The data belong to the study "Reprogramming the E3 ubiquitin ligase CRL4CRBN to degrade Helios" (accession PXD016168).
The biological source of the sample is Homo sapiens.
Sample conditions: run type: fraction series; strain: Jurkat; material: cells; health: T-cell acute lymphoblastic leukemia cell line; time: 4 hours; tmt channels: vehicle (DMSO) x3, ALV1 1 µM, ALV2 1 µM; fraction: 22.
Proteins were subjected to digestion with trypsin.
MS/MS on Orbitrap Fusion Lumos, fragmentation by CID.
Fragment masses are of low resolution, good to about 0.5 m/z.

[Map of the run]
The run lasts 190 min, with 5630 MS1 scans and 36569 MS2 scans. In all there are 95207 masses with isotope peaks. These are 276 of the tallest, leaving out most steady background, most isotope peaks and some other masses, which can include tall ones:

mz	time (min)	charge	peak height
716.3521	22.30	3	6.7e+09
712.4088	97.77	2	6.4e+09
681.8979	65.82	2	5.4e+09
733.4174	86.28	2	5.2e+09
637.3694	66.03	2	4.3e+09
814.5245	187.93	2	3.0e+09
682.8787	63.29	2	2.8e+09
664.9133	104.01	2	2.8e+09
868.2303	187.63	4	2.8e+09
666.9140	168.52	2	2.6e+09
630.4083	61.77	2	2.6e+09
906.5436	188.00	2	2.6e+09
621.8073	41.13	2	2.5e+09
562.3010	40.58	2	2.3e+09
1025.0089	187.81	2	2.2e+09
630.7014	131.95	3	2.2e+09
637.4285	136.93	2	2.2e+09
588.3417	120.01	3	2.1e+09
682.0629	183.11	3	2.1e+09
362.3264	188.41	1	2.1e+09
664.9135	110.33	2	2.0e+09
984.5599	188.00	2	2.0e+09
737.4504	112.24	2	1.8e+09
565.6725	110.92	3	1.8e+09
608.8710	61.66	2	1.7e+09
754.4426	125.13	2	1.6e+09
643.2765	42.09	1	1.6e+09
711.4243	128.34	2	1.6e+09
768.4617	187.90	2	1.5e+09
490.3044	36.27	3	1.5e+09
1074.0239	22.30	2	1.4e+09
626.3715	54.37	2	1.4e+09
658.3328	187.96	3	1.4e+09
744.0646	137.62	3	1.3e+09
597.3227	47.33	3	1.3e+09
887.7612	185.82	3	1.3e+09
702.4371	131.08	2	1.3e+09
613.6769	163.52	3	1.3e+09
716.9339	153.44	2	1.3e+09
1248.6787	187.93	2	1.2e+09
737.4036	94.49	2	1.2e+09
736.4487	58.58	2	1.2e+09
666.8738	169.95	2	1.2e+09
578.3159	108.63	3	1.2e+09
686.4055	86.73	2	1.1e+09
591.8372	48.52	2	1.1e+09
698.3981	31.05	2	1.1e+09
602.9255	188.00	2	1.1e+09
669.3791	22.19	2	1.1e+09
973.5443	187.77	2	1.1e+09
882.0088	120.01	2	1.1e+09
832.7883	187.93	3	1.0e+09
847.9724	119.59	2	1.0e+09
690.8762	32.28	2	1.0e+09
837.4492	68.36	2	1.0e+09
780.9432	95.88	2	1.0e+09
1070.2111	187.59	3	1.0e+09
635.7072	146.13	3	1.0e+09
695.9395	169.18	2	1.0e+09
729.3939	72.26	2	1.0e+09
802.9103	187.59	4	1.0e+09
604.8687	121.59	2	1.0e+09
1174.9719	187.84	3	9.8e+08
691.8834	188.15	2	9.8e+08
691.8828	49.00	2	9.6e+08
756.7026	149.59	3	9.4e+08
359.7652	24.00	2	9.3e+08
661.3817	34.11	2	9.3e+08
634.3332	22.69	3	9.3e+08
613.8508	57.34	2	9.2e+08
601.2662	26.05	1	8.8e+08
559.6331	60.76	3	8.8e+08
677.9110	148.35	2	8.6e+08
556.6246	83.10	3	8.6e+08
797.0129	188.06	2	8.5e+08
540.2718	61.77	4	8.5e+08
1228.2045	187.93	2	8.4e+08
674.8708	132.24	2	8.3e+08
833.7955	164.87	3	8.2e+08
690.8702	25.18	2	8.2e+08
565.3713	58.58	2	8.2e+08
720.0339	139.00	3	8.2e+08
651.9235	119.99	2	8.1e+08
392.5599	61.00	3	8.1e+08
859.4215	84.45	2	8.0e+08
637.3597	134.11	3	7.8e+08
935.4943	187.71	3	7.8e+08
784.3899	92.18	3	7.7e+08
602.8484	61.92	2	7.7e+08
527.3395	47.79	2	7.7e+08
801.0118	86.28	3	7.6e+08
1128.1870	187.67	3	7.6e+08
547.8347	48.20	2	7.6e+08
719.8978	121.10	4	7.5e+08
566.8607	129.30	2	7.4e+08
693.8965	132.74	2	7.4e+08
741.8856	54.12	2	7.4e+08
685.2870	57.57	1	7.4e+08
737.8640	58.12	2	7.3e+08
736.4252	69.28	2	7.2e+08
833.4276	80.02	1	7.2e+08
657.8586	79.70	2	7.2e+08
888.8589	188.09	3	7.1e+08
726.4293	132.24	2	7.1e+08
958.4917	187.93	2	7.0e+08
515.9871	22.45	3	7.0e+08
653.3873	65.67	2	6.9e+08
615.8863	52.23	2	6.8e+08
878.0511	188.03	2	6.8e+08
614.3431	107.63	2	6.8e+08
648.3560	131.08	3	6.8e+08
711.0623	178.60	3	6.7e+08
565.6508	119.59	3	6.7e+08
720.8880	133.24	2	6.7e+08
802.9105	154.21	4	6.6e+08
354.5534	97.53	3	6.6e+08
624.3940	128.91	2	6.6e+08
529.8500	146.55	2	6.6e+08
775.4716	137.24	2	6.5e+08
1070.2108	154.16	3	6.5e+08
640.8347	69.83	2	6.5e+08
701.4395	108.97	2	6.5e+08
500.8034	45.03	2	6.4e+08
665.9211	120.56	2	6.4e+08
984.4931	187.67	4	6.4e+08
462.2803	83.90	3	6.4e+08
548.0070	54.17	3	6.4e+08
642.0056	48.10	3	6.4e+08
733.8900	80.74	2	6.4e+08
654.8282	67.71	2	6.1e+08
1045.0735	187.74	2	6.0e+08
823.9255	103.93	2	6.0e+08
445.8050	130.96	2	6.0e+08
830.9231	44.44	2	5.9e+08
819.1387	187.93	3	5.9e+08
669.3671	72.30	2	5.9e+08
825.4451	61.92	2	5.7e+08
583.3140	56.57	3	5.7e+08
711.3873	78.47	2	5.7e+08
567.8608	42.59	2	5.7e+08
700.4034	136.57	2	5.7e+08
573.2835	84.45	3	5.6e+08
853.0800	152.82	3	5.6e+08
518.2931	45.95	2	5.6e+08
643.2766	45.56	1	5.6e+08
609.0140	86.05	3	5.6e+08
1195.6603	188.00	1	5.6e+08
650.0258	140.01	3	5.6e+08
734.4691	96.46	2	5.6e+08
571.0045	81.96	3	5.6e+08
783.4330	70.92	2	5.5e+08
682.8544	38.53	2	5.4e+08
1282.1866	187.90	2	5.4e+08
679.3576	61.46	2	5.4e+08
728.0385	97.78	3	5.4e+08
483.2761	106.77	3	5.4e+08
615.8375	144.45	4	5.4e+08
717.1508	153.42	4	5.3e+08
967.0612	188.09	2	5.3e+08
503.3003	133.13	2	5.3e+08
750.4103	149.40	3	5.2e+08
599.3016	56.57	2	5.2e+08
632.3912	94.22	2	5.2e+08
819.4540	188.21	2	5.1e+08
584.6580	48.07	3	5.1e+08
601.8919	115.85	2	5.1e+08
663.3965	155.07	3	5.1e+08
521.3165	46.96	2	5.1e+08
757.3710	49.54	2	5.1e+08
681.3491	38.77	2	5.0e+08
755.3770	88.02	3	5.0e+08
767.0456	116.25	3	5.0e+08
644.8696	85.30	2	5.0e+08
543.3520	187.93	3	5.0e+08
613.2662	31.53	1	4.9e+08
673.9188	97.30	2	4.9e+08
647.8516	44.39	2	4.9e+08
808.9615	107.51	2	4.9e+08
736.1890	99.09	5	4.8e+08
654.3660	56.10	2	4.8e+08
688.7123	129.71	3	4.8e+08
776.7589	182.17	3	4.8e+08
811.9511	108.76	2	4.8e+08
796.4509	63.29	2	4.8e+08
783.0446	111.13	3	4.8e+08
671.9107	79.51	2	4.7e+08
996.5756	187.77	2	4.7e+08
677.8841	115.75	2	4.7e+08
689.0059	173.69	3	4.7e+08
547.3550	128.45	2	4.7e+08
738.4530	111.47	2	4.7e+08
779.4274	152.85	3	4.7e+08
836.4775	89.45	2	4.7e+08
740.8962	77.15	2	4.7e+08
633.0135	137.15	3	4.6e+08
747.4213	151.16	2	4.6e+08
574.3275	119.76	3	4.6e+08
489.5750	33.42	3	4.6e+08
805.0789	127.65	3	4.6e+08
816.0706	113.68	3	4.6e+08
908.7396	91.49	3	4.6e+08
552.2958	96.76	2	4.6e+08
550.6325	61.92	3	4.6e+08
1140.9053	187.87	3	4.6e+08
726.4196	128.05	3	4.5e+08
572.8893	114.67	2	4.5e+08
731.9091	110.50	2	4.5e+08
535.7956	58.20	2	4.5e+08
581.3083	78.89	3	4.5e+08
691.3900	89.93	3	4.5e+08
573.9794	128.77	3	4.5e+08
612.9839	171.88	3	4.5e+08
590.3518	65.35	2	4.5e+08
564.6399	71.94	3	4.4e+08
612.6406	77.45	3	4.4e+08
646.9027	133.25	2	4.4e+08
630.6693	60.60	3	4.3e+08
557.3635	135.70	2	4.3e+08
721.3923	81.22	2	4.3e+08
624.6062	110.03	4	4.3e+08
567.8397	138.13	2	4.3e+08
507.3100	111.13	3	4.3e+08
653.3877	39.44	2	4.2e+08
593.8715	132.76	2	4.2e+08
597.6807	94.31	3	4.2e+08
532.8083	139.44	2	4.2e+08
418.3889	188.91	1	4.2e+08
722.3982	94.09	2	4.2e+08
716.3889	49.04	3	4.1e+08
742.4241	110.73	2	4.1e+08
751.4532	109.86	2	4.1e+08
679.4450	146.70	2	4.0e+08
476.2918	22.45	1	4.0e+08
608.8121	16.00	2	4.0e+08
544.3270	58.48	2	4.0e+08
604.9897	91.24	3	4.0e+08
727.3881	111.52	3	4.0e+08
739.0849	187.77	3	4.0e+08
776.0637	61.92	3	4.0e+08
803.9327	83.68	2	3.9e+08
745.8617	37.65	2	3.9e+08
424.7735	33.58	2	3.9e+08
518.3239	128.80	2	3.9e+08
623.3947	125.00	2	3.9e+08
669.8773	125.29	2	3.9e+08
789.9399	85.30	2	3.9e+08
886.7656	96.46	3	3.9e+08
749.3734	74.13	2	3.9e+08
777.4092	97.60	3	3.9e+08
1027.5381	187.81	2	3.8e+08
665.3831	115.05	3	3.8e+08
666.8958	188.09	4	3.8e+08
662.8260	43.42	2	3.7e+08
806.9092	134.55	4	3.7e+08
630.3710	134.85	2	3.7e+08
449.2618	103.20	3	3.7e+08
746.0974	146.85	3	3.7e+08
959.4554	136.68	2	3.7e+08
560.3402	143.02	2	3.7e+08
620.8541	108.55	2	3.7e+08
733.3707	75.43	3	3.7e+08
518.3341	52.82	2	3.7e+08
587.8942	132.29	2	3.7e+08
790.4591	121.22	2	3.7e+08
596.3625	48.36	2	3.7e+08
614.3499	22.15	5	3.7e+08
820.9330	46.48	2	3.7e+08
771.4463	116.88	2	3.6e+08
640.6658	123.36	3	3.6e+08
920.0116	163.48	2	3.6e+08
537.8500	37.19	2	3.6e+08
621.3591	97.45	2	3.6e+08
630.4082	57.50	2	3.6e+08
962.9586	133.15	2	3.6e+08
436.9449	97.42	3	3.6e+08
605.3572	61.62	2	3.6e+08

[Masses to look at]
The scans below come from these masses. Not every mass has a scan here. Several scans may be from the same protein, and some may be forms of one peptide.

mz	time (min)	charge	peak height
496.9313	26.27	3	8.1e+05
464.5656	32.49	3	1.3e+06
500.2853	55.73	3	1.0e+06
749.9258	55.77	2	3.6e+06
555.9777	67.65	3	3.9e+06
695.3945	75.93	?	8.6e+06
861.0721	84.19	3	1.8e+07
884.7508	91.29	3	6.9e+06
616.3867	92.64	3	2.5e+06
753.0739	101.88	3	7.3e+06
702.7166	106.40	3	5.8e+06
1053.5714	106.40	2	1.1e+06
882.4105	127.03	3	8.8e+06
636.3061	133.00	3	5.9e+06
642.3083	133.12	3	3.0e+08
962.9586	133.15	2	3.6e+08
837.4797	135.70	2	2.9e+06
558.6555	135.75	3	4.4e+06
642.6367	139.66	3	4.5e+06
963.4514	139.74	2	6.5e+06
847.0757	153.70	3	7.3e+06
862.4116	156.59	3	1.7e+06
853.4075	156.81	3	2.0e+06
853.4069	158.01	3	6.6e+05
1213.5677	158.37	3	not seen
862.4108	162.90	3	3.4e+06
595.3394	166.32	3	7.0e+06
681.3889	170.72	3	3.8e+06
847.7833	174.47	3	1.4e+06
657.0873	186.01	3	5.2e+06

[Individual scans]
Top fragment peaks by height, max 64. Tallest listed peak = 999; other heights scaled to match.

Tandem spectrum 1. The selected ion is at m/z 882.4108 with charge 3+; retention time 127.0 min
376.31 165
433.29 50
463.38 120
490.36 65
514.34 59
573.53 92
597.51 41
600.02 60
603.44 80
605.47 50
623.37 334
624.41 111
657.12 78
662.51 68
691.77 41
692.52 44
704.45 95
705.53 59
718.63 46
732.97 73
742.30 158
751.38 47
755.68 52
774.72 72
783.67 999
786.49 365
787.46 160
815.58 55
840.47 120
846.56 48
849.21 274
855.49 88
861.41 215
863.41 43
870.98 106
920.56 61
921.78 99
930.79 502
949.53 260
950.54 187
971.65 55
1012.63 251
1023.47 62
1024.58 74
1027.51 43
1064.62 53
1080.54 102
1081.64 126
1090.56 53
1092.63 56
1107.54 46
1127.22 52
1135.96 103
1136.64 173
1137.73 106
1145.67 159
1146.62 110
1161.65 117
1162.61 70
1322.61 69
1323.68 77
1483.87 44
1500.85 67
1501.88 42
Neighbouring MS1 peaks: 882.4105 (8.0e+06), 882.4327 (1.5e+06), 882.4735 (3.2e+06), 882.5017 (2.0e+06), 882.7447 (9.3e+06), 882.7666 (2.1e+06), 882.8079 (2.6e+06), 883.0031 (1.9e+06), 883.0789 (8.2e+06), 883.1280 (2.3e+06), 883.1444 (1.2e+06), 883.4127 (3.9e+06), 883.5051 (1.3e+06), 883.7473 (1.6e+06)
Explained peaks:
376.31: y1 +K[TMT6plex]
463.38: y2 +S
623.37: y3 +C[Carbamidomethyl]
786.49: y4 +Y
949.53: y5 +Y
1080.54: y6 +M
1323.68: y8 +NE
755.68: y10(2+) +GE
1023.47: b7
1136.64: b8 +L
597.51: b9(2+) +G
1322.61: b10 +E
783.67: b12(2+) +NE
849.21: b13(2+) +M
930.79: b14(2+) +Y
1135.96: b17(2+) +YC[Carbamidomethyl]S
1090.56: y16-18(2+)
624.41: y3 isotope
787.46: y4 isotope
950.54: y5 isotope
1137.73: b8 isotope
Rank 1: [TMT6plex]-AFTSEEELGENEMYYC[Carbamidomethyl]SK[TMT6plex] (confidence 0.99)
From: Ubiquitin carboxyl-terminal hydrolase 32 (USP32, Q8NFA0)

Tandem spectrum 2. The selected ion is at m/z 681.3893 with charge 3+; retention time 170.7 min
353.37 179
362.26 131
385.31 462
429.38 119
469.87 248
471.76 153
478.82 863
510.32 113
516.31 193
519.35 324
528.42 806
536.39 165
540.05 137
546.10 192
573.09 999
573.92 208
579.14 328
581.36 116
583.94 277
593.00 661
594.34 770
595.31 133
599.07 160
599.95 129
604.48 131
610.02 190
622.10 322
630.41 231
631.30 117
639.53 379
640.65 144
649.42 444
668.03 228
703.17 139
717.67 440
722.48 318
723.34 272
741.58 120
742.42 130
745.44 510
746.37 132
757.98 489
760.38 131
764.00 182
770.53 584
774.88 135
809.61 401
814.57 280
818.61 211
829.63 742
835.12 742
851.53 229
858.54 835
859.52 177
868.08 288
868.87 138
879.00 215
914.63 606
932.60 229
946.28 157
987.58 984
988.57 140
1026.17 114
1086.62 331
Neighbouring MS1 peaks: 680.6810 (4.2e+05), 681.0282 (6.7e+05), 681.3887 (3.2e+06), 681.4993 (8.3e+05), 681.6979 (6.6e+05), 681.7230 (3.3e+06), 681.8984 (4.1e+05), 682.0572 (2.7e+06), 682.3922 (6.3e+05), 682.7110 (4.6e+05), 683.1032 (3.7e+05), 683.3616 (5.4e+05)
Explained peaks:
385.31: y3 +PLR
516.31: y4 +M
630.41: y5 +N
745.44: y6 +D
858.54: y7 +L
987.58: y8 +E
1086.62: y9 +V
722.48: y10(2+) +K[TMT6plex]
757.98: y11(2+) +A
814.57: y12(2+) +I
879.00: y13(2+) +E
914.63: y14(2+) +A
478.82: b7(2+)
593.00: b9(2+) +VE
649.42: b10(2+) +L
764.00: b12(2+) +DN
829.63: b13(2+) +M
510.32: b5-18
581.36: b6-18
583.94: b9-18(2+)
528.42: b8(2+) or b5
631.30: y5 isotope
746.37: y6 isotope
859.52: y7 isotope
988.57: y8 isotope
Rank 1: TLAEIAK[TMT6plex]VELDNMPLR (confidence 0.99)
From: Non-POU domain-containing octamer-binding protein (NONO, Q15233)

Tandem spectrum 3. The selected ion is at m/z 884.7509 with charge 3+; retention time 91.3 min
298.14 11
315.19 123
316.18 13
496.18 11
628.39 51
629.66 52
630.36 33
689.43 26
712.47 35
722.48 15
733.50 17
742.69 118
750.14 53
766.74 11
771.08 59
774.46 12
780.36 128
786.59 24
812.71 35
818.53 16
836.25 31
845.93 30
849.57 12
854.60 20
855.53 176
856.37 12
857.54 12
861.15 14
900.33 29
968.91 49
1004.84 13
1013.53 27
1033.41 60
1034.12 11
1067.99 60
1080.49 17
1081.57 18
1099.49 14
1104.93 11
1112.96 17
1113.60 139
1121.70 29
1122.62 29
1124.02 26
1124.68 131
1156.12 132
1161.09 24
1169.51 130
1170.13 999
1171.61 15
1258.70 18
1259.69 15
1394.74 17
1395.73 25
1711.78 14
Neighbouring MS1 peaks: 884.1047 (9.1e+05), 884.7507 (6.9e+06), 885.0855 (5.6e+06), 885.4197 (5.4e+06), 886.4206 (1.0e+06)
Explained peaks:
315.19: y3 +PQA
854.60: y7
1394.74: y12
628.39: b4
1121.70: b8
786.59: b12(2+)
900.33: b14(2+) +VQ
968.91: b15(2+) +H
1033.41: b16(2+) +E
742.69: b17(3+) +C[Carbamidomethyl]
1169.51: b18(2+) +I
780.36: b18(3+)
812.71: b19(3+) +P
855.53: b20(3+) +Q
Rank 1: [TMT6plex]-AIVDC[Carbamidomethyl]GFEHPSEVQHEC[Carbamidomethyl]IPQA (confidence 0.99)
From: ATP-dependent RNA helicase DDX39A (DDX39A, O00148) (or a close relative)

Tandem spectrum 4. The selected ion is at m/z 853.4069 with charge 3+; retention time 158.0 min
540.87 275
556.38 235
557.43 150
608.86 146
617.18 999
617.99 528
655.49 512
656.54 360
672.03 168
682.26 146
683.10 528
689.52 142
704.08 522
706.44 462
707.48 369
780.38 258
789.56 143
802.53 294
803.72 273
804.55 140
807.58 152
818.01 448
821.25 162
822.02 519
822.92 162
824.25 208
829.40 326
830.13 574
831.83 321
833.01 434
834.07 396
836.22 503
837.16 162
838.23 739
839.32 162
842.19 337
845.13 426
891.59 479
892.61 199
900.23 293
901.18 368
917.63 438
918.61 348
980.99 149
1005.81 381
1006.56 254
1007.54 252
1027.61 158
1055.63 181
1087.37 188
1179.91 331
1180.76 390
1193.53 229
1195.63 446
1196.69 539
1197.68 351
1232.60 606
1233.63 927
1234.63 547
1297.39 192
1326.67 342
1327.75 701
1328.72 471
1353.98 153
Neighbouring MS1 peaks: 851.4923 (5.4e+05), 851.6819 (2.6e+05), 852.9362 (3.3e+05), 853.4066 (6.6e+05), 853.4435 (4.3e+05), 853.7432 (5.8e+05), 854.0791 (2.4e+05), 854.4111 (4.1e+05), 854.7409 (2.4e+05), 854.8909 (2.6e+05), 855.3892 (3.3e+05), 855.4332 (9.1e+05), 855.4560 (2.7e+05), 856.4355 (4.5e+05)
Explained peaks:
689.52: y5
891.59: y7 +SD
1006.56: y8 +D
1232.60: y10 +PE
617.18: y10(2+)
682.26: y11(2+) +M
821.25: y13(2+) +YD
556.38: b3 +[TMT6plex]-VNI
655.49: b4 +V
802.53: b5 +F
917.63: b6 +N[Deamidated]
540.87: b7(2+) +Y
1195.63: b8 +D
1326.67: b9 +M
892.61: y7 isotope
Rank 1: [TMT6plex]-VNIVFN[Deamidated]YDMPEDSDTYLHR (confidence 0.75); or [TMT6plex]-VN[Deamidated]IVFNYDMPEDSDTYLHR (confidence 0.20)
The site of the modification is ambiguous.
From: ATP-dependent RNA helicase DDX39A (DDX39A, O00148)

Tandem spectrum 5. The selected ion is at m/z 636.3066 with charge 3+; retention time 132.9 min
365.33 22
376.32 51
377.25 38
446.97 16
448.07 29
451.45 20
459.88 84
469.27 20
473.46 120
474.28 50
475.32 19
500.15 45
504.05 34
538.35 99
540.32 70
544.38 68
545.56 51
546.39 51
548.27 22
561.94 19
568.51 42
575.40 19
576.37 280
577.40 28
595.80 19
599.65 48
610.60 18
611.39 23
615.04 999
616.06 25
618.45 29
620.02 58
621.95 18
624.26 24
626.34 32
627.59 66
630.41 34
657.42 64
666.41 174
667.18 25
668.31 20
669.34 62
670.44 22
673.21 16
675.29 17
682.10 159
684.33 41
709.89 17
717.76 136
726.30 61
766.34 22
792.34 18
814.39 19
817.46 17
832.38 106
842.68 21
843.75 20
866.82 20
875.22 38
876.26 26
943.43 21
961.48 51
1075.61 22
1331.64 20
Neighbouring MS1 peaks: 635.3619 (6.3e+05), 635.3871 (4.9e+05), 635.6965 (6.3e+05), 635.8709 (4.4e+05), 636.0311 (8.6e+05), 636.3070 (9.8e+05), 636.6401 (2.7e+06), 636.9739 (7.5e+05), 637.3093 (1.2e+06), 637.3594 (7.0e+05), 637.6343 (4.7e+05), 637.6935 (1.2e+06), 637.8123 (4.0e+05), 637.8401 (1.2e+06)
Explained peaks:
540.32: y4
669.34: y5 +E
832.38: y6 +Y
943.43: y7 +E[Dehydrated]
1331.64: y11
666.41: y11(2+)
576.37: b3 +[TMT6plex]-FAQ
1075.61: b8
538.35: b8(2+)
620.02: b9(2+) +Y
684.33: b10(2+) +E
548.27: a3
577.40: b3 isotope
670.44: y5 isotope
Rank 1: [TMT6plex]-FAQPGSFE[Dehydrated]YEYAMR (confidence 0.45); or [TMT6plex]-FAQPGS[Dehydrated]FEYEYAMR (confidence 0.40)
The site of the modification is ambiguous.
From: Non-POU domain-containing octamer-binding protein (NONO, Q15233), if the peptide is right

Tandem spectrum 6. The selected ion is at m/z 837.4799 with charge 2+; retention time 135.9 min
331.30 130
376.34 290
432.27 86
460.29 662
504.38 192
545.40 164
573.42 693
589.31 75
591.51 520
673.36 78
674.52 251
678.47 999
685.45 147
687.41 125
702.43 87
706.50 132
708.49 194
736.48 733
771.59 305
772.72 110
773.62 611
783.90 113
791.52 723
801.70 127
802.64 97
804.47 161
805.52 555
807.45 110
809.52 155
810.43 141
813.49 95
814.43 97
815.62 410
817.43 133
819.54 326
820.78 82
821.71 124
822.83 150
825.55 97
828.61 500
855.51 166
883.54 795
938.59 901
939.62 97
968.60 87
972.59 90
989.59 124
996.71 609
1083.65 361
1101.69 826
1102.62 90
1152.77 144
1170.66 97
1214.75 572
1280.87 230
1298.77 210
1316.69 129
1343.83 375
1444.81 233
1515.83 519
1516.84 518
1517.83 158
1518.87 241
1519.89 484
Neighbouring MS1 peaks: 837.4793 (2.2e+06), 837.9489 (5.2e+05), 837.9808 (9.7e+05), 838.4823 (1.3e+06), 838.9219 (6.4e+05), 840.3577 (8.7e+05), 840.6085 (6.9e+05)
Explained peaks:
376.34: y1 +K[TMT6plex]
504.38: y2 +Q
591.51: y3 +S
678.47: y4 +S
791.52: y5 +L
938.59: y6 +F
1101.69: y7 +Y
1214.75: y8 +L
1343.83: y9 +E
331.30: b1 +[TMT6plex]-T
460.29: b2 +E
573.42: b3 +L
736.48: b4 +Y
883.54: b5 +F
996.71: b6 +L
1083.65: b7 +S
1170.66: b8 +S
1298.77: b9 +Q
1152.77: b8-18
432.27: a2
545.40: a3
708.49: a4
855.51: a5
968.60: a6
828.61: precursor-18(2+)
939.62: y6 isotope
1102.62: y7 isotope
Rank 1: [TMT6plex]-TELYFLSSQK[TMT6plex] (confidence 0.99)
From: Ubiquitin carboxyl-terminal hydrolase 32 (USP32, Q8NFA0)

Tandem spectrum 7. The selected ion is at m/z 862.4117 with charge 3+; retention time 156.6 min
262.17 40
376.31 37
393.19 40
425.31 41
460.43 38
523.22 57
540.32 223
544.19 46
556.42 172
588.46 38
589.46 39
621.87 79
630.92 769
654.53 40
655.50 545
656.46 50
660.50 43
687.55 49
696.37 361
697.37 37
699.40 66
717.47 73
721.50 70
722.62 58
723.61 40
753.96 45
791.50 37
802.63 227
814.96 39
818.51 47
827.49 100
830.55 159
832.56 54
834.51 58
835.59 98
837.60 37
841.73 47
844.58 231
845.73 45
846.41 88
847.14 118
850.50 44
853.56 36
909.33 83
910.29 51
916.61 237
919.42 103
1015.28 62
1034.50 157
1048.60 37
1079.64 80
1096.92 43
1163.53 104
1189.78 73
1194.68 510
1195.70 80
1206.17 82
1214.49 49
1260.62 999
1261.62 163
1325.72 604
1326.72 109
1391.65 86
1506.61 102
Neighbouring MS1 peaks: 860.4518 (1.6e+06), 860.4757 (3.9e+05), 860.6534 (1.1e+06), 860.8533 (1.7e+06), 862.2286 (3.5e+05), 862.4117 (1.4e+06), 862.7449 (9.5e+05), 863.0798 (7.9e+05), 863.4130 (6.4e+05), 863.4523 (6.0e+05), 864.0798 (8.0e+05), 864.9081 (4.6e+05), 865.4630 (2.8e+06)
Explained peaks:
588.46: y4
717.47: y5 +T[Formyl]
832.56: y6 +D
919.42: y7 +S
460.43: y7(2+)
1034.50: y8 +D
1163.53: y9 +E
1260.62: y10 +P
630.92: y10(2+)
1391.65: y11 +M
696.37: y11(2+)
1506.61: y12 +D
753.96: y12(2+)
835.59: y13(2+) +Y
556.42: b3 +[TMT6plex]-VNI
655.50: b4 +V
802.63: b5 +F
916.61: b6 +N
1079.64: b7 +Y
540.32: b7(2+)
1194.68: b8 +D
1325.72: b9 +M
1206.17: b18(2+)
699.40: y5-18
621.87: y10-18(2+)
654.53: b9-18(2+)
656.46: b4 isotope
1195.70: b8 isotope
1261.62: y10 isotope
1326.72: b9 isotope
Rank 1: [TMT6plex]-VNIVFNYDMPEDSDT[Formyl]YLHR (confidence 0.85)
From: ATP-dependent RNA helicase DDX39A (DDX39A, O00148)

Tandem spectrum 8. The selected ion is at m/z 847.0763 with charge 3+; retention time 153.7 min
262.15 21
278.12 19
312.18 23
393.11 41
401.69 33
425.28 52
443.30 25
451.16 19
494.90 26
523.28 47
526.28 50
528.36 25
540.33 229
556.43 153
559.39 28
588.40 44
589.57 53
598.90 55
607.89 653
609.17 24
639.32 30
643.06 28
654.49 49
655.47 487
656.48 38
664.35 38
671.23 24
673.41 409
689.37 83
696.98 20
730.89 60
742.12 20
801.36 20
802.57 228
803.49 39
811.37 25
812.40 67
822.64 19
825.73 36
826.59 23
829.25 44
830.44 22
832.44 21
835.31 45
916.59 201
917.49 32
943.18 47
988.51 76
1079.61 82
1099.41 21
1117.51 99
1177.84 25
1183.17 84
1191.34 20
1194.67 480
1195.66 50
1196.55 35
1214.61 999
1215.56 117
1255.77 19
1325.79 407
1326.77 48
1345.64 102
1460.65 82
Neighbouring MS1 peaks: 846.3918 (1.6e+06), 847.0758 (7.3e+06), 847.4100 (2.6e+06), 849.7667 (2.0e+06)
Explained peaks:
312.18: y2 +HR
588.40: y4 +YL
689.37: y5 +T
988.51: y8 +DSD[Dehydrated]
494.90: y8(2+)
1117.51: y9 +E
559.39: y9(2+)
1214.61: y10 +P
607.89: y10(2+)
1345.64: y11 +M
673.41: y11(2+)
1460.65: y12 +D
730.89: y12(2+)
812.40: y13(2+) +Y
943.18: y15(2+) +FN
443.30: b2 +[TMT6plex]-VN
556.43: b3 +I
655.47: b4 +V
802.57: b5 +F
916.59: b6 +N
1079.61: b7 +Y
540.33: b7(2+)
1194.67: b8 +D
1325.79: b9 +M
1183.17: b18(2+)
598.90: y10-18(2+)
664.35: y11-18(2+)
654.49: b9-18(2+)
528.36: a3
656.48: b4 isotope
803.49: b5 isotope
917.49: b6 isotope
1195.66: b8 isotope
1215.56: y10 isotope
1326.77: b9 isotope
Rank 1: [TMT6plex]-VNIVFNYDMPEDSD[Dehydrated]TYLHR (confidence 0.30); or [TMT6plex]-VNIVFNYDMPED[Dehydrated]SDTYLHR (confidence 0.25); or [TMT6plex]-VNIVFNYDMPEDS[Dehydrated]DTYLHR (confidence 0.20); or [TMT6plex]-VNIVFNYDMPEDSDT[Dehydrated]YLHR (confidence 0.10)
The site of the modification is ambiguous.
From: ATP-dependent RNA helicase DDX39A (DDX39A, O00148)

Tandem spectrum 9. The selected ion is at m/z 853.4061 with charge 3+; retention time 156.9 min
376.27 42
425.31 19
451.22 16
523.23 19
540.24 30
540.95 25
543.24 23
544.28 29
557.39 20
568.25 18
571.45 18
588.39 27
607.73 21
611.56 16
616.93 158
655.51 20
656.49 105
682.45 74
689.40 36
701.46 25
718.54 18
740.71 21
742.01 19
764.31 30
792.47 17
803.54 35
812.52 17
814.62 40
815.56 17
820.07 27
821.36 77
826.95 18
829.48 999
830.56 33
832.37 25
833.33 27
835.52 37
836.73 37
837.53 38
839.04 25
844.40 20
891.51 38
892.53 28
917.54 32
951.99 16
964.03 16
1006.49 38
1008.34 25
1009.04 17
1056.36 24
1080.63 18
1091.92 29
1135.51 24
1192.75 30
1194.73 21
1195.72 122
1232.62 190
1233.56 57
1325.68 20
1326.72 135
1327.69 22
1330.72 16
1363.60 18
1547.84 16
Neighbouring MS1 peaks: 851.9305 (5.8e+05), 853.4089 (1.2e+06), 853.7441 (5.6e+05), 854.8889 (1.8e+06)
Against scan 7, this peptide measures about 27.02 Da lighter. The peaks in common include that scan's y4. Shifted by that mass, divided by the ion's charge: scan 7's b18(2+) to 1192.75, y10(2+) to 616.93, y11(2+) to 682.45.
Explained peaks:
425.31: y3 +LHR
588.39: y4 +Y
689.40: y5 +T
891.51: y7 +SD
1006.49: y8 +D
1135.51: y9 +E
1232.62: y10 +P
616.93: y10(2+)
1363.60: y11 +M
682.45: y11(2+)
821.36: y13(2+) +YD
557.39: b3 +[TMT6plex]-VN[Deamidated]I
656.49: b4 +V
803.54: b5 +F
917.54: b6 +N
1080.63: b7 +Y
1195.72: b8 +D
1326.72: b9 +M
1192.75: b18(2+)
1233.56: y10 isotope
1327.69: b9 isotope
Rank 1: [TMT6plex]-VN[Deamidated]IVFNYDMPEDSDTYLHR (confidence 0.90)
From: ATP-dependent RNA helicase DDX39A (DDX39A, O00148)

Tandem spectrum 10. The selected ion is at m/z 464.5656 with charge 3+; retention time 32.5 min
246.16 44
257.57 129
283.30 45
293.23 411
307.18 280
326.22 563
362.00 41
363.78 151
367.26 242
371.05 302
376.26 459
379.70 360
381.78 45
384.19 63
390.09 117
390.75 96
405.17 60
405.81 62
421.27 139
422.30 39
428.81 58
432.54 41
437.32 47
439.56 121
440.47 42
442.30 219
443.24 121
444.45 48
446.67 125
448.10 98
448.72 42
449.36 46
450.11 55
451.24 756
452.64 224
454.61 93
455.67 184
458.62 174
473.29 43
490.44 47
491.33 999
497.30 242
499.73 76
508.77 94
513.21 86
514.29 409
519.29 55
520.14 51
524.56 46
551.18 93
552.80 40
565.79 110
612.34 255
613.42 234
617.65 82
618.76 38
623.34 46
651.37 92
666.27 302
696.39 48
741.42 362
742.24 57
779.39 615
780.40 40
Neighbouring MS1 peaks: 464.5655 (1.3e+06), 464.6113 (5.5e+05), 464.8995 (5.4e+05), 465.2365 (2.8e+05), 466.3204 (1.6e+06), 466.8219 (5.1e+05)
Explained peaks:
376.26: y1 +K[TMT6plex]
491.33: y2 +D
246.16: y2(2+)
651.37: y3 +C[Carbamidomethyl]
326.22: y3(2+)
390.75: y4(2+) +E
448.10: y5(2+) +D
384.19: b3 +HFV
497.30: b4 +L
612.34: b5 +D
741.42: b6 +E
371.05: b6(2+)
451.24: b7(2+) +C[Carbamidomethyl]
508.77: b8(2+) +D
473.29: y2-18
442.30: b7-18(2+)
458.62: precursor-18(3+)
742.24: b6 isotope
Rank 1: HFVLDEC[Carbamidomethyl]DK[TMT6plex] (confidence 0.99)
From: ATP-dependent RNA helicase DDX39A (DDX39A, O00148)

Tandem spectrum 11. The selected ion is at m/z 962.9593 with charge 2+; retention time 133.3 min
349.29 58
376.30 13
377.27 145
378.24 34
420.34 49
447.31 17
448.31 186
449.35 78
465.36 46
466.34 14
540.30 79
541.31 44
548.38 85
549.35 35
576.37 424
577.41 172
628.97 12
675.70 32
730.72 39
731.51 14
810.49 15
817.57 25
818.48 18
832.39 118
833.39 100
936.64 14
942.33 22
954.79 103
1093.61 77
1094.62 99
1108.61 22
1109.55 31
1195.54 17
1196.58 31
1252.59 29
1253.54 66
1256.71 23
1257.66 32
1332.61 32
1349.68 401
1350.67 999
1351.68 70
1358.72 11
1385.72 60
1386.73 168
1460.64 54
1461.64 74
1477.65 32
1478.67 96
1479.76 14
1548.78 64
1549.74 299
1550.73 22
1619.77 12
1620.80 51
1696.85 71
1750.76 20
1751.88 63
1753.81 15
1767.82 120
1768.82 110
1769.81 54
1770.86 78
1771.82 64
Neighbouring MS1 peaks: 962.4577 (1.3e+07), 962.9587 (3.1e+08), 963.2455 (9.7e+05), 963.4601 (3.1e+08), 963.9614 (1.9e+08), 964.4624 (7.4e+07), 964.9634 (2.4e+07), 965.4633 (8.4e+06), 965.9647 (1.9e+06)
Explained peaks:
540.30: y4
832.39: y6 +YE
1108.61: y8 +FE
1195.54: y9 +S
1252.59: y10 +G
1349.68: y11 +P
1477.65: y12 +Q
448.31: b2 +[TMT6plex]-FA
576.37: b3 +Q
817.57: b6 +PGS
1093.61: b8 +FE
1256.71: b9 +Y
1385.72: b10 +E
1619.77: b12 +YA
1750.76: b13 +M
1332.61: y11-17
1460.64: y12-17
349.29: a1
420.34: a2
548.38: a3
377.27: y3 or b1
954.79: precursor-17(2+)
449.35: b2 isotope
577.41: b3 isotope
Rank 1: [TMT6plex]-FAQPGSFEYEYAMR (confidence 0.99)
From: Non-POU domain-containing octamer-binding protein (NONO, Q15233)

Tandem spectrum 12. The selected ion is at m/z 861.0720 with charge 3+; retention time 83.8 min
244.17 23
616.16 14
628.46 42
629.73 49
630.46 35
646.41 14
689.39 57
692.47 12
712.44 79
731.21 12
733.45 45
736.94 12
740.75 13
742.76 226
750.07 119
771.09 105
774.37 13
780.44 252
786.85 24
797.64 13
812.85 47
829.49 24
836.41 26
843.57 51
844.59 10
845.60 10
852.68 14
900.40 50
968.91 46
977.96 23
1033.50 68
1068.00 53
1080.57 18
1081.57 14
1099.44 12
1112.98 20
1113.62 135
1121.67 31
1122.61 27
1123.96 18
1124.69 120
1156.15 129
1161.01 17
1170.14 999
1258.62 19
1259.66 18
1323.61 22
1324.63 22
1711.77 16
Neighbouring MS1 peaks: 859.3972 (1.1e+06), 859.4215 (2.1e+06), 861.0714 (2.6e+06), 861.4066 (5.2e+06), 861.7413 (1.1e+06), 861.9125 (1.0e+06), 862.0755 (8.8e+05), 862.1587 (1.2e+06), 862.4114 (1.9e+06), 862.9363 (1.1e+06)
Against scan 3, the neutral mass is about 71.04 Da lighter. Shared peaks include scan 3's b4, b8, b14(2+), b17(3+) and b18(3+). Moved by the same mass: scan 3's y3 to 244.17 (y2 here), y12 to 1323.61 (y11 here).
Explained peaks:
244.17: y2 +PQ
1323.61: y11
628.46: b4
1121.67: b8
1258.62: b9 +H
629.73: b9(2+)
836.41: b13(2+)
900.40: b14(2+) +Q
1112.98: b17(2+) +HEC[Carbamidomethyl]
742.76: b17(3+)
780.44: b18(3+) +I
1122.61: b8 isotope
1259.66: b9 isotope
1324.63: y11 isotope
Rank 1: [TMT6plex]-AIVDC[Carbamidomethyl]GFEHPSEVQHEC[Carbamidomethyl]IPQ (confidence 0.90)
From: ATP-dependent RNA helicase DDX39A (DDX39A, O00148) (or a close relative)

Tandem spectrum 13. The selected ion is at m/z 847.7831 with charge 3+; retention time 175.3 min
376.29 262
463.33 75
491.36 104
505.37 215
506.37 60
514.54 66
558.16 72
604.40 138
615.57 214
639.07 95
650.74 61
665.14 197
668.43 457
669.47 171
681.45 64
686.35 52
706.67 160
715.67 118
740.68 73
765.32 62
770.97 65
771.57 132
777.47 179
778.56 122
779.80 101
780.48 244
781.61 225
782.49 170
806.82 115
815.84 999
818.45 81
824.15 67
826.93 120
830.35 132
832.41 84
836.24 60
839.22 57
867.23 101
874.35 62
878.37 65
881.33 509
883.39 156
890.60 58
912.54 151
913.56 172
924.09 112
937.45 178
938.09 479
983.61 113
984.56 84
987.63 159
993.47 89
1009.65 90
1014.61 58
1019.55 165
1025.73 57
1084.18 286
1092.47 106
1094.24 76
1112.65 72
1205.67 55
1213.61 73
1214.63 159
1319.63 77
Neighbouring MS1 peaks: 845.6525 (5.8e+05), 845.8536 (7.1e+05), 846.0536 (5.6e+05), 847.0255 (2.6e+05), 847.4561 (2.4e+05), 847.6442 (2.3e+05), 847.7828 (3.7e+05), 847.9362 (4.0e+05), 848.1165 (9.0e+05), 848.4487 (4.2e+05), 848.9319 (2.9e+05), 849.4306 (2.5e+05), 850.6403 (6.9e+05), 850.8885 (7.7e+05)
Explained peaks:
376.29: y1 +K[TMT6plex]
505.37: y2 +E
668.43: y3 +Y
912.54: y5 +ML
983.61: y6 +A
1112.65: y7 +E
1213.61: y8 +T
883.39: y13(2+)
506.37: b2 +[TMT6plex]-LY
777.47: b5 +VGD
890.60: b6 +L
514.54: b7(2+) +H
615.57: b9(2+) +SD
665.14: b10(2+) +V
715.67: b11(2+) +T
815.84: b13(2+) +EA
881.33: b14(2+) +M
937.45: b15(2+) +L
770.97: b12-18(2+)
1009.65: b7-18 or y16-18(2+)
669.47: y3 isotope
984.56: y6 isotope
Rank 1: [TMT6plex]-LYVGDLHSDVTEAMLYEK[TMT6plex] (confidence 0.99)
From: Polyadenylate-binding protein 4 (PABPC4, Q13310)

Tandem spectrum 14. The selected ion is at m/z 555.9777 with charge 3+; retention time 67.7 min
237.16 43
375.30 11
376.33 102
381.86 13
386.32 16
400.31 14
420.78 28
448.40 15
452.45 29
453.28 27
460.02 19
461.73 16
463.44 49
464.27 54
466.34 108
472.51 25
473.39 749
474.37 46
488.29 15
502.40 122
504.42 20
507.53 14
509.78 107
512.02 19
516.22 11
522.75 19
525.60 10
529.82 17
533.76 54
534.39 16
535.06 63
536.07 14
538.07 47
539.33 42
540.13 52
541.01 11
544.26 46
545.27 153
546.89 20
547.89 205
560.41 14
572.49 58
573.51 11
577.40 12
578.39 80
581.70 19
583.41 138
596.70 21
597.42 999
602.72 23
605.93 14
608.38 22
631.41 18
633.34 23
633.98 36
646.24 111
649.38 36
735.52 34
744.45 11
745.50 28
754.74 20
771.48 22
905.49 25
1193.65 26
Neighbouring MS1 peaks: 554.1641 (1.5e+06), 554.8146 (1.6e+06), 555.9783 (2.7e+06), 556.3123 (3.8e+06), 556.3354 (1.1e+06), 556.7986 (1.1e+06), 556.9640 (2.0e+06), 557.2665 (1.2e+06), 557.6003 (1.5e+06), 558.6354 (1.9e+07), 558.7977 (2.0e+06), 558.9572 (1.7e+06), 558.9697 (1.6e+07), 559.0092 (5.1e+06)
Explained peaks:
376.33: y1 +K[TMT6plex]
473.39: y2 +P
237.16: y2(2+)
572.49: y3 +V
735.52: y4 +Y
608.38: b4
771.48: b5 +Y
466.34: b6(2+) +C[Carbamidomethyl]
547.89: b7(2+) +Y
1193.65: b8 +V
597.42: b8(2+)
646.24: b9(2+) +P
474.37: y2 isotope
573.51: y3 isotope
Rank 1: [TMT6plex]-HGAIYC[Carbamidomethyl]YVPK[TMT6plex] (confidence 0.99)
From: Carbohydrate sulfotransferase 12 (CHST12, Q9NRB3)

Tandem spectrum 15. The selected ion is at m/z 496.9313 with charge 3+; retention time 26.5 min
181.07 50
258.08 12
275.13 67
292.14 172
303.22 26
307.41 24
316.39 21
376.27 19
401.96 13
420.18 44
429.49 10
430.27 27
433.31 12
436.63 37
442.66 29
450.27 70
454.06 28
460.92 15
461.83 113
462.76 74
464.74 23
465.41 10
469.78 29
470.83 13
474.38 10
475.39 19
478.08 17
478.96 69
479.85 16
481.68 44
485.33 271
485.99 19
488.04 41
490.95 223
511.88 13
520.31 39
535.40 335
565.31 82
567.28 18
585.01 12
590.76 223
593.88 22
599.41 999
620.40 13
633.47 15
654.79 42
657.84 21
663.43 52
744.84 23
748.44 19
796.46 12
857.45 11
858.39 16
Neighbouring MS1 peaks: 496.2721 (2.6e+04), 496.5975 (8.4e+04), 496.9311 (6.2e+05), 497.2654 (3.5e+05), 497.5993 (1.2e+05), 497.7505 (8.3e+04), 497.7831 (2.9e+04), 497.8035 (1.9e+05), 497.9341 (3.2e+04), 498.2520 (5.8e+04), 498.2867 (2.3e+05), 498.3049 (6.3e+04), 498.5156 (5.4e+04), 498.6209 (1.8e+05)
Explained peaks:
303.22: y2 +QR
450.27: y3 +F
565.31: y4 +D
461.83: y5(2+) +K[TMT6plex]
535.40: y6(2+) +F
599.41: y7(2+) +Q
663.43: y8(2+) +Q
292.14: b2 +YQ
420.18: b3 +Q
567.28: b4 +F
520.31: b6(2+) +K[TMT6plex]D
593.88: b7(2+) +F
657.84: b8(2+) +Q
590.76: y7-17(2+) or y7-18(2+)
490.95: precursor-18(3+)
Rank 1: YQQFK[TMT6plex]DFQR (confidence 0.99)
From: ATP-dependent RNA helicase DDX39A (DDX39A, O00148) (or a close relative)

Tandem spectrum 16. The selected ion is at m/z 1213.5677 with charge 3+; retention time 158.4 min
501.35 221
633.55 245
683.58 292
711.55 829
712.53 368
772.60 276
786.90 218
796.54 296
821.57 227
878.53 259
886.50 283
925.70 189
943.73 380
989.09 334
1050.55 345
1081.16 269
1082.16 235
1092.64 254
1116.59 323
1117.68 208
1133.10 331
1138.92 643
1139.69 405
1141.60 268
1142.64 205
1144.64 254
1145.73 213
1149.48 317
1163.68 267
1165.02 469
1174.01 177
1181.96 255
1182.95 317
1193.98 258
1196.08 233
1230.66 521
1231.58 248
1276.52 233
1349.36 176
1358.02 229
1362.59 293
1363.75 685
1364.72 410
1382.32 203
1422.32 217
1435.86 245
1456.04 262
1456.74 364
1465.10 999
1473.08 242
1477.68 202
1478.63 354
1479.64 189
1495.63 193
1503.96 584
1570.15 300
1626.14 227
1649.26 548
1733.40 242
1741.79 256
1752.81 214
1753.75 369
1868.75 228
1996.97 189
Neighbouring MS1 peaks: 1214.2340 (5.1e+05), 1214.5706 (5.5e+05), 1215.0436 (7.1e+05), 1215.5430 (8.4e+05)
Explained peaks:
633.55: y5
796.54: y6 +Y
1144.64: y9 +GYQ
1362.59: y11 +SM
1477.68: y12 +D
1752.81: y14 +C[Carbamidomethyl]D
1465.10: y25(2+)
1570.15: y27(2+) +PL
501.35: b3 +[TMT6plex]-LAS
711.55: b5 +PL
1163.68: b9
1435.86: b12 +ASN
786.90: b13(2+) +H
886.50: b15(2+) +AQ
1138.92: b19(2+)
1182.95: b20(2+) +S
1276.52: b22(2+) +MG
1358.02: b23(2+) +Y
1422.32: b24(2+) +Q
1503.96: b25(2+) +Y
1626.14: b27(2+) +PF
1349.36: b23-18(2+)
683.58: a5
712.53: b5 isotope
Rank 1: [TMT6plex]-LASPLPPQ[Deamidated]EASNHAQDC[Carbamidomethyl]DDSMGYQYPFTLR (confidence 0.45); or [TMT6plex]-LASPLPPQEASN[Deamidated]HAQDC[Carbamidomethyl]DDSMGYQYPFTLR (confidence 0.25); or [TMT6plex]-LASPLPPQEASNHAQDC[Carbamidomethyl]DDSMGYQ[Deamidated]YPFTLR (confidence 0.20)
The site of the modification is ambiguous.
From: Ubiquitin carboxyl-terminal hydrolase 32 (USP32, Q8NFA0)

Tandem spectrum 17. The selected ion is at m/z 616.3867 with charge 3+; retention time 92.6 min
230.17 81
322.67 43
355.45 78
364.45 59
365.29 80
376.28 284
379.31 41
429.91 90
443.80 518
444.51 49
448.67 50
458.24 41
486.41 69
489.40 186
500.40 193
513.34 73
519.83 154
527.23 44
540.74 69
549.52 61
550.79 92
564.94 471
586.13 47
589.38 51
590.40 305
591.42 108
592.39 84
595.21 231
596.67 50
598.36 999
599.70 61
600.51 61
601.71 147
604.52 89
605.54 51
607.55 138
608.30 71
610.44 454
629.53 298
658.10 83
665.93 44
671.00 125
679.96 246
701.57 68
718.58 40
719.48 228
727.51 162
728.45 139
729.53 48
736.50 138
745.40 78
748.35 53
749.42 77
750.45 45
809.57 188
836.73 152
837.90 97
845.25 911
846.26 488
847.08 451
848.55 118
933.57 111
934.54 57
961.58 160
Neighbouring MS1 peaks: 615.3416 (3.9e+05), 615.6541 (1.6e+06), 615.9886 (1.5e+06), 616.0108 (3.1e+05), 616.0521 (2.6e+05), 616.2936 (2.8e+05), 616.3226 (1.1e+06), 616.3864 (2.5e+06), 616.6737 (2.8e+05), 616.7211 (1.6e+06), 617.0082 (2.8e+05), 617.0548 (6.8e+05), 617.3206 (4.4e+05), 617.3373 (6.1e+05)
Explained peaks:
376.28: y1 +K[TMT6plex]
489.40: y2 +I
590.40: y3 +T
719.48: y4 +E
848.55: y5 +E
961.58: y6 +L
379.31: b3(2+) +[TMT6plex]-GK[TMT6plex]I
443.80: b4(2+) +E
500.40: b5(2+) +L
564.94: b6(2+) +E
629.53: b7(2+) +E
679.96: b8(2+) +T
736.50: b9(2+) +I
671.00: b8-18(2+)
727.51: b9-18(2+)
610.44: precursor-18(3+)
591.42: y3 isotope
Rank 1: [TMT6plex]-GK[TMT6plex]IELEETIK[TMT6plex] (confidence 0.99)
From: NADH dehydrogenase [ubiquinone] 1 alpha subcomplex subunit 6 (NDUFA6, P56556)

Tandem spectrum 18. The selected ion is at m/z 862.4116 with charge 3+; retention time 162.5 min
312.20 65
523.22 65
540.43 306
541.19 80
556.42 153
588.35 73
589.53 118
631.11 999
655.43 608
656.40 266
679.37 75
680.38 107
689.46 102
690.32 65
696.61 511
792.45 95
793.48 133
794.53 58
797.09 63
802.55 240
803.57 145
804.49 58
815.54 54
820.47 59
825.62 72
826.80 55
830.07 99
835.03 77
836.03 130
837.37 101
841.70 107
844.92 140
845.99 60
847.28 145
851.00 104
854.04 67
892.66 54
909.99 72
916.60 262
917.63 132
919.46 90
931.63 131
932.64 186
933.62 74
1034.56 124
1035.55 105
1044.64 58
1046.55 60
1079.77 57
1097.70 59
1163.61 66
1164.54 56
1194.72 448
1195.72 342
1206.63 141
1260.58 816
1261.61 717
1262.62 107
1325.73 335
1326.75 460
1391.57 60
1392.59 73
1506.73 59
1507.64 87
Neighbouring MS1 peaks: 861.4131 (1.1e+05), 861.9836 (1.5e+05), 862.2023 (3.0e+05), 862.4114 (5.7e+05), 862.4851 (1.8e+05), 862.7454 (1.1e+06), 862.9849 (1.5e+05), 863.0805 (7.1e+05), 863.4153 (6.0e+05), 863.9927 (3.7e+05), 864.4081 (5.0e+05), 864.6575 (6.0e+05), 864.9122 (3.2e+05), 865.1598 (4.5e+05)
Same precursor as scan 7, but 6 min later. A modification may sit on another residue here, which would move the fragments between the two sites. The peaks in common include scan 7's y7, y8, y9, y10, y10(2+), y11, y11(2+) and y12.
Explained peaks:
312.20: y2 +HR
588.35: y4 +YL
689.46: y5 +T
919.46: y7 +S[Formyl]D
1034.56: y8 +D
1163.61: y9 +E
1260.58: y10 +P
631.11: y10(2+)
1391.57: y11 +M
696.61: y11(2+)
1506.73: y12 +D
892.66: y14(2+) +NY
556.42: b3 +[TMT6plex]-VNI
655.43: b4 +V
802.55: b5 +F
916.60: b6 +N
1079.77: b7 +Y
540.43: b7(2+)
1194.72: b8 +D
1325.73: b9 +M
656.40: b4 isotope
803.57: b5 isotope
917.63: b6 isotope
1164.54: y9 isotope
1195.72: b8 isotope
1261.61: y10 isotope
Rank 1: [TMT6plex]-VNIVFNYDMPEDS[Formyl]DTYLHR (confidence 0.85)
From: ATP-dependent RNA helicase DDX39A (DDX39A, O00148)

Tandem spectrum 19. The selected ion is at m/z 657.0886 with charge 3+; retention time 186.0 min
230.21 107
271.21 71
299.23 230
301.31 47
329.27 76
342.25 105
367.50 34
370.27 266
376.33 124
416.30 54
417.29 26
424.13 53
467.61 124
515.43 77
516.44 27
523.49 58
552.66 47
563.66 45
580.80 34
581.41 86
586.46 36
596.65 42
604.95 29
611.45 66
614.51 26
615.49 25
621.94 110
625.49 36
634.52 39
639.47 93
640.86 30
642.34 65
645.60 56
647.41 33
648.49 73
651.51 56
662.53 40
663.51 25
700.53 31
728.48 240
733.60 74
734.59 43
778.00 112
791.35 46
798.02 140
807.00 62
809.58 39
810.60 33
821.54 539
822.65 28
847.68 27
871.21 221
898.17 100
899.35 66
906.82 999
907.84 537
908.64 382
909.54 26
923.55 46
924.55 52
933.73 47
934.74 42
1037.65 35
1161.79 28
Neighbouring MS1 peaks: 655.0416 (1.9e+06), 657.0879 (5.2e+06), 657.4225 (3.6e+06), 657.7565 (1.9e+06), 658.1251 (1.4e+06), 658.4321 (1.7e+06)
Explained peaks:
376.33: y1 +K[TMT6plex]
733.60: y2 +K[TMT6plex]
933.73: y4 +SI
467.61: y4(2+)
552.66: y6(2+) +GL
329.27: b1 +[TMT6plex]-V
416.30: b2 +S
515.43: b3 +V
662.53: b4 +F
809.58: b5 +F
923.55: b7 +GG
301.31: a1
516.44: b3 isotope
734.59: y2 isotope
Rank 1: [TMT6plex]-VSVFFGGLSIK[TMT6plex]K[TMT6plex] (confidence 0.90)
From: ATP-dependent RNA helicase DDX39A (DDX39A, O00148)

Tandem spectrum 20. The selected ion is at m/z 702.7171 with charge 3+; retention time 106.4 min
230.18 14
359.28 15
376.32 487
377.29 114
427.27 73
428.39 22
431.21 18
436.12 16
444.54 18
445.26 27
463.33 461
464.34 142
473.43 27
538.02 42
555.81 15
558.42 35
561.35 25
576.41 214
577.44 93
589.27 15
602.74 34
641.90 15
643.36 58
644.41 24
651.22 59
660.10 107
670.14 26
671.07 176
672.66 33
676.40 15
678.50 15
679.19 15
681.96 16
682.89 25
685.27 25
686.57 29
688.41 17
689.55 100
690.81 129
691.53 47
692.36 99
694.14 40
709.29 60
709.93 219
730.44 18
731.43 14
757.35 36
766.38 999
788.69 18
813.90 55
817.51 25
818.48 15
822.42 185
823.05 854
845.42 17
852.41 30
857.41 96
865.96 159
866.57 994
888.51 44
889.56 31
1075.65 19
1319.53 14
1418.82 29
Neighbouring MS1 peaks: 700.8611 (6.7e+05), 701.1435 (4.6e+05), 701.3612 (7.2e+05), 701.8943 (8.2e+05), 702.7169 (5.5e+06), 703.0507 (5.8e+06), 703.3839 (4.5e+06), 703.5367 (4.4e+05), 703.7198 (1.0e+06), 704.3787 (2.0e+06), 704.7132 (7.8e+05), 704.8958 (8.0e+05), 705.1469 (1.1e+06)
Explained peaks:
376.32: y1 +K[TMT6plex]
463.33: y2 +S
576.41: y3 +L
689.55: y4 +L
643.36: b4
730.44: b5 +S
817.51: b6 +S
888.51: b7 +A
473.43: b8(2+) +G
538.02: b9(2+) +E
660.10: b11(2+) +ED
709.29: b12(2+) +V
766.38: b13(2+) +L
822.42: b14(2+) +L
865.96: b15(2+) +S
558.42: y3-18
857.41: b15-18(2+) or b15-17(2+)
377.29: y1 isotope
464.34: y2 isotope
577.44: y3 isotope
644.41: b4 isotope
818.48: b6 isotope
Rank 1: [TMT6plex]-VDAQSSAGEEDVLLSK[TMT6plex] (confidence 0.99)
From: Ubiquitin carboxyl-terminal hydrolase 32 (USP32, Q8NFA0)

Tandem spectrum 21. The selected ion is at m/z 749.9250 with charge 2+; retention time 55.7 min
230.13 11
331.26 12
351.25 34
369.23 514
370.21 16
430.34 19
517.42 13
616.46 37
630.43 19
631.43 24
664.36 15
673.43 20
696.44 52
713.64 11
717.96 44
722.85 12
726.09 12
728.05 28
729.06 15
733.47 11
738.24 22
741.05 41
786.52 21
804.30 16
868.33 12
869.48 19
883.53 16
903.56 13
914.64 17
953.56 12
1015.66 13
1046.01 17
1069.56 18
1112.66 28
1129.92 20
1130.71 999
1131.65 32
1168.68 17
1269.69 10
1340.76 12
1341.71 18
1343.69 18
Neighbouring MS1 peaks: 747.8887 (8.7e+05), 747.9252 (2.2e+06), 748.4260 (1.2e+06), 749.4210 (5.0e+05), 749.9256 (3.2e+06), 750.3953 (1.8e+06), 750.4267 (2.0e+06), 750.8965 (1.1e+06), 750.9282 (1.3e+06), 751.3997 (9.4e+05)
Explained peaks:
369.23: y3 +PPR
616.46: b4
786.52: b6 +GL
914.64: b7 +Q
1015.66: b8 +T
1130.71: b9 +D
351.25: y3-18
696.44: y6-17
1112.66: b9-18
741.05: precursor-18(2+)
370.21: y3 isotope
1131.65: b9 isotope
Rank 1: [TMT6plex]-TVSVGLQTDPPR (confidence 0.99)
From: Microtubule cross-linking factor 2 (MTCL2, O94964)

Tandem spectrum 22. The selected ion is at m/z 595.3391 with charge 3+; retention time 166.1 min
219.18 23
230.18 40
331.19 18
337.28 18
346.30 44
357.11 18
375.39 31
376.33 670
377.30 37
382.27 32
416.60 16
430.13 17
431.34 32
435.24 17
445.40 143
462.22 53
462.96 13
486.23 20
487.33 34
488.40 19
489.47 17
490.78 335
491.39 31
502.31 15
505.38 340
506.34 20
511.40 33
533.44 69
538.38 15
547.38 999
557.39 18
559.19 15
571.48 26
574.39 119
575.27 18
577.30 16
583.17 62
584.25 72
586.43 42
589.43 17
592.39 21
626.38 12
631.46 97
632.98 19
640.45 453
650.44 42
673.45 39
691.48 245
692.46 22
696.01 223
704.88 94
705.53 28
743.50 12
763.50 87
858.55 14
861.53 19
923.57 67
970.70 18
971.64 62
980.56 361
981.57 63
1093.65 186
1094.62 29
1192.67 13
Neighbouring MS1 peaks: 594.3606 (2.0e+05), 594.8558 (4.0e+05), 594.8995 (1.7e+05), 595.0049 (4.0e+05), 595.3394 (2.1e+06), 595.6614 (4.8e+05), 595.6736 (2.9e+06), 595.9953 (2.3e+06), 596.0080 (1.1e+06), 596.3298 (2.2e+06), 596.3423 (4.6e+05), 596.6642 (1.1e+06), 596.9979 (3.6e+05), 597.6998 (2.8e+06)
Explained peaks:
376.33: y1 +K[TMT6plex]
505.38: y2 +E
592.39: y3 +S
691.48: y4 +V
346.30: y4(2+)
861.53: y6 +GL
431.34: y6(2+)
511.40: y7(2+) +C[Carbamidomethyl]
650.44: b4
763.50: b5 +L
923.57: b6 +C[Carbamidomethyl]
462.22: b6(2+)
980.56: b7 +G
490.78: b7(2+)
1093.65: b8 +L
547.38: b8(2+)
1192.67: b9 +V
640.45: b10(2+) +S
704.88: b11(2+) +E
574.39: y3-18
673.45: y4-18
631.46: b10-18(2+)
696.01: b11-18(2+)
377.30: y1 isotope
506.34: y2 isotope
575.27: y3-18 isotope
692.46: y4 isotope
981.57: b7 isotope
1094.62: b8 isotope
Rank 1: [TMT6plex]-SLGYLC[Carbamidomethyl]GLVSEK[TMT6plex] (confidence 0.99)
From: Trafficking protein particle complex subunit 10 (TRAPPC10, P48553)

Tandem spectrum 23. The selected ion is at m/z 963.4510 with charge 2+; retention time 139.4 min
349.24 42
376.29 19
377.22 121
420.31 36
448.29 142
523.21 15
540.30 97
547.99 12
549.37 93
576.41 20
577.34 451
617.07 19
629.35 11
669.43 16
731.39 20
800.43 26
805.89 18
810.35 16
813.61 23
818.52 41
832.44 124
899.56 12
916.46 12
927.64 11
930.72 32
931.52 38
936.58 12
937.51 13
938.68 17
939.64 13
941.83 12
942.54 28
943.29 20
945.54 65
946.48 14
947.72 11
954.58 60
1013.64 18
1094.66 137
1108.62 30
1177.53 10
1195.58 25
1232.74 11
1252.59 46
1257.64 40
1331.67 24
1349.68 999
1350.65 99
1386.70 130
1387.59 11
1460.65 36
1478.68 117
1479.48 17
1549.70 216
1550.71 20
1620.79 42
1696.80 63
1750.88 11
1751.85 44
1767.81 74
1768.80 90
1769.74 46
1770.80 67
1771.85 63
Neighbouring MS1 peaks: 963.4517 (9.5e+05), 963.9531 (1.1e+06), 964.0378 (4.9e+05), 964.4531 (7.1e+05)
Relative to scan 11, the neutral mass is about 0.98 Da heavier. Recurring here: scan 11's b2, y4, y6, y8, y9, y10 and y11.
Explained peaks:
540.30: y4
832.44: y6 +YE
1108.62: y8 +FE
1195.58: y9 +S
1252.59: y10 +G
1349.68: y11 +P
1478.68: y12 +Q[Deamidated]
1549.70: y13 +A
448.29: b2 +[TMT6plex]-FA
577.34: b3 +Q[Deamidated]
731.39: b5 +PG
818.52: b6 +S
1094.66: b8 +FE
1257.64: b9 +Y
1386.70: b10 +E
1620.79: b12 +YA
1751.85: b13 +M
1177.53: y9-18
1331.67: y11-18
1460.65: y12-18
800.43: b6-18
349.24: a1
420.31: a2
549.37: a3
377.22: y3 or b1
954.58: precursor-18(2+)
1350.65: y11 isotope
1387.59: b10 isotope
1550.71: y13 isotope
Rank 1: [TMT6plex]-FAQ[Deamidated]PGSFEYEYAMR (confidence 0.99)
From: Non-POU domain-containing octamer-binding protein (NONO, Q15233)

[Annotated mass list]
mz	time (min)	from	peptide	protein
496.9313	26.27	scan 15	YQQFK[TMT6plex]DFQR	DDX39A (or a close relative)
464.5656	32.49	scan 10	HFVLDEC[Carbamidomethyl]DK[TMT6plex]	DDX39A
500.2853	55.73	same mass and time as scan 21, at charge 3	[TMT6plex]-TVSVGLQTDPPR	MTCL2
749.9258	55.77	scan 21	[TMT6plex]-TVSVGLQTDPPR	MTCL2
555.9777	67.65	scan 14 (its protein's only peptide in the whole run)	[TMT6plex]-HGAIYC[Carbamidomethyl]YVPK[TMT6plex]	CHST12 (rests on one peptide)
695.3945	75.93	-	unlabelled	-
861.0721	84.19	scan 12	[TMT6plex]-AIVDC[Carbamidomethyl]GFEHPSEVQHEC[Carbamidomethyl]IPQ	DDX39A (or a close relative)
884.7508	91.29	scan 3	[TMT6plex]-AIVDC[Carbamidomethyl]GFEHPSEVQHEC[Carbamidomethyl]IPQA	DDX39A (or a close relative)
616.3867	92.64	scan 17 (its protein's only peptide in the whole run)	[TMT6plex]-GK[TMT6plex]IELEETIK[TMT6plex]	NDUFA6 (rests on one peptide)
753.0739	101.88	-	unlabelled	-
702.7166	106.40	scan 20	[TMT6plex]-VDAQSSAGEEDVLLSK[TMT6plex]	USP32
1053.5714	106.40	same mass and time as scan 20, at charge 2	[TMT6plex]-VDAQSSAGEEDVLLSK[TMT6plex]	USP32
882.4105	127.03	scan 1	[TMT6plex]-AFTSEEELGENEMYYC[Carbamidomethyl]SK[TMT6plex]	USP32
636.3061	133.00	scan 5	[TMT6plex]-FAQPGSFE[Dehydrated]YEYAMR (only a guess)	NONO, if the peptide is right
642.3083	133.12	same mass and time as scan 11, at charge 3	[TMT6plex]-FAQPGSFEYEYAMR	NONO
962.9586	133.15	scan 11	[TMT6plex]-FAQPGSFEYEYAMR	NONO
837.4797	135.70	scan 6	[TMT6plex]-TELYFLSSQK[TMT6plex]	USP32
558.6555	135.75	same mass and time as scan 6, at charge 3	[TMT6plex]-TELYFLSSQK[TMT6plex]	USP32
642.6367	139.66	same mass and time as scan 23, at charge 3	[TMT6plex]-FAQ[Deamidated]PGSFEYEYAMR	NONO
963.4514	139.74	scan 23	[TMT6plex]-FAQ[Deamidated]PGSFEYEYAMR	NONO
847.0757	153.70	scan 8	[TMT6plex]-VNIVFNYDMPEDSD[Dehydrated]TYLHR (site uncertain)	DDX39A
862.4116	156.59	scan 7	[TMT6plex]-VNIVFNYDMPEDSDT[Formyl]YLHR	DDX39A
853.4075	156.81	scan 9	[TMT6plex]-VN[Deamidated]IVFNYDMPEDSDTYLHR	DDX39A
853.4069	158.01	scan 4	[TMT6plex]-VNIVFN[Deamidated]YDMPEDSDTYLHR (site uncertain)	DDX39A
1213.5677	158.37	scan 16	[TMT6plex]-LASPLPPQ[Deamidated]EASNHAQDC[Carbamidomethyl]DDSMGYQYPFTLR (site uncertain)	USP32
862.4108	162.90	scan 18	[TMT6plex]-VNIVFNYDMPEDS[Formyl]DTYLHR	DDX39A
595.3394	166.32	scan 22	[TMT6plex]-SLGYLC[Carbamidomethyl]GLVSEK[TMT6plex]	TRAPPC10
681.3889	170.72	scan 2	TLAEIAK[TMT6plex]VELDNMPLR	NONO
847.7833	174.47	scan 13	[TMT6plex]-LYVGDLHSDVTEAMLYEK[TMT6plex]	PABPC4
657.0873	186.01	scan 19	[TMT6plex]-VSVFFGGLSIK[TMT6plex]K[TMT6plex]	DDX39A

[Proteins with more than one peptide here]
- Scans 1, 6, 16 and 20: 4 peptides of Ubiquitin carboxyl-terminal hydrolase 32 (USP32, Q8NFA0). These scans cover residues 1086-1095, 1129-1158, 1241-1258 and 1345-1360 of its 1604 residues.
- Scans 2, 11 and 23: 2 peptides of Non-POU domain-containing octamer-binding protein (NONO, Q15233). These scans cover residues 120-135 and 257-270 of its 471 residues. Scan 5 may belong here too.
- Scans 3, 4, 7, 8, 9, 10, 12, 15, 18 and 19: 6 peptides of ATP-dependent RNA helicase DDX39A (DDX39A, O00148). These scans cover residues 58-78, 144-155, 191-199, 329-337 and 355-373 of its 427 residues. 3 of the peptides could also come from a close relative.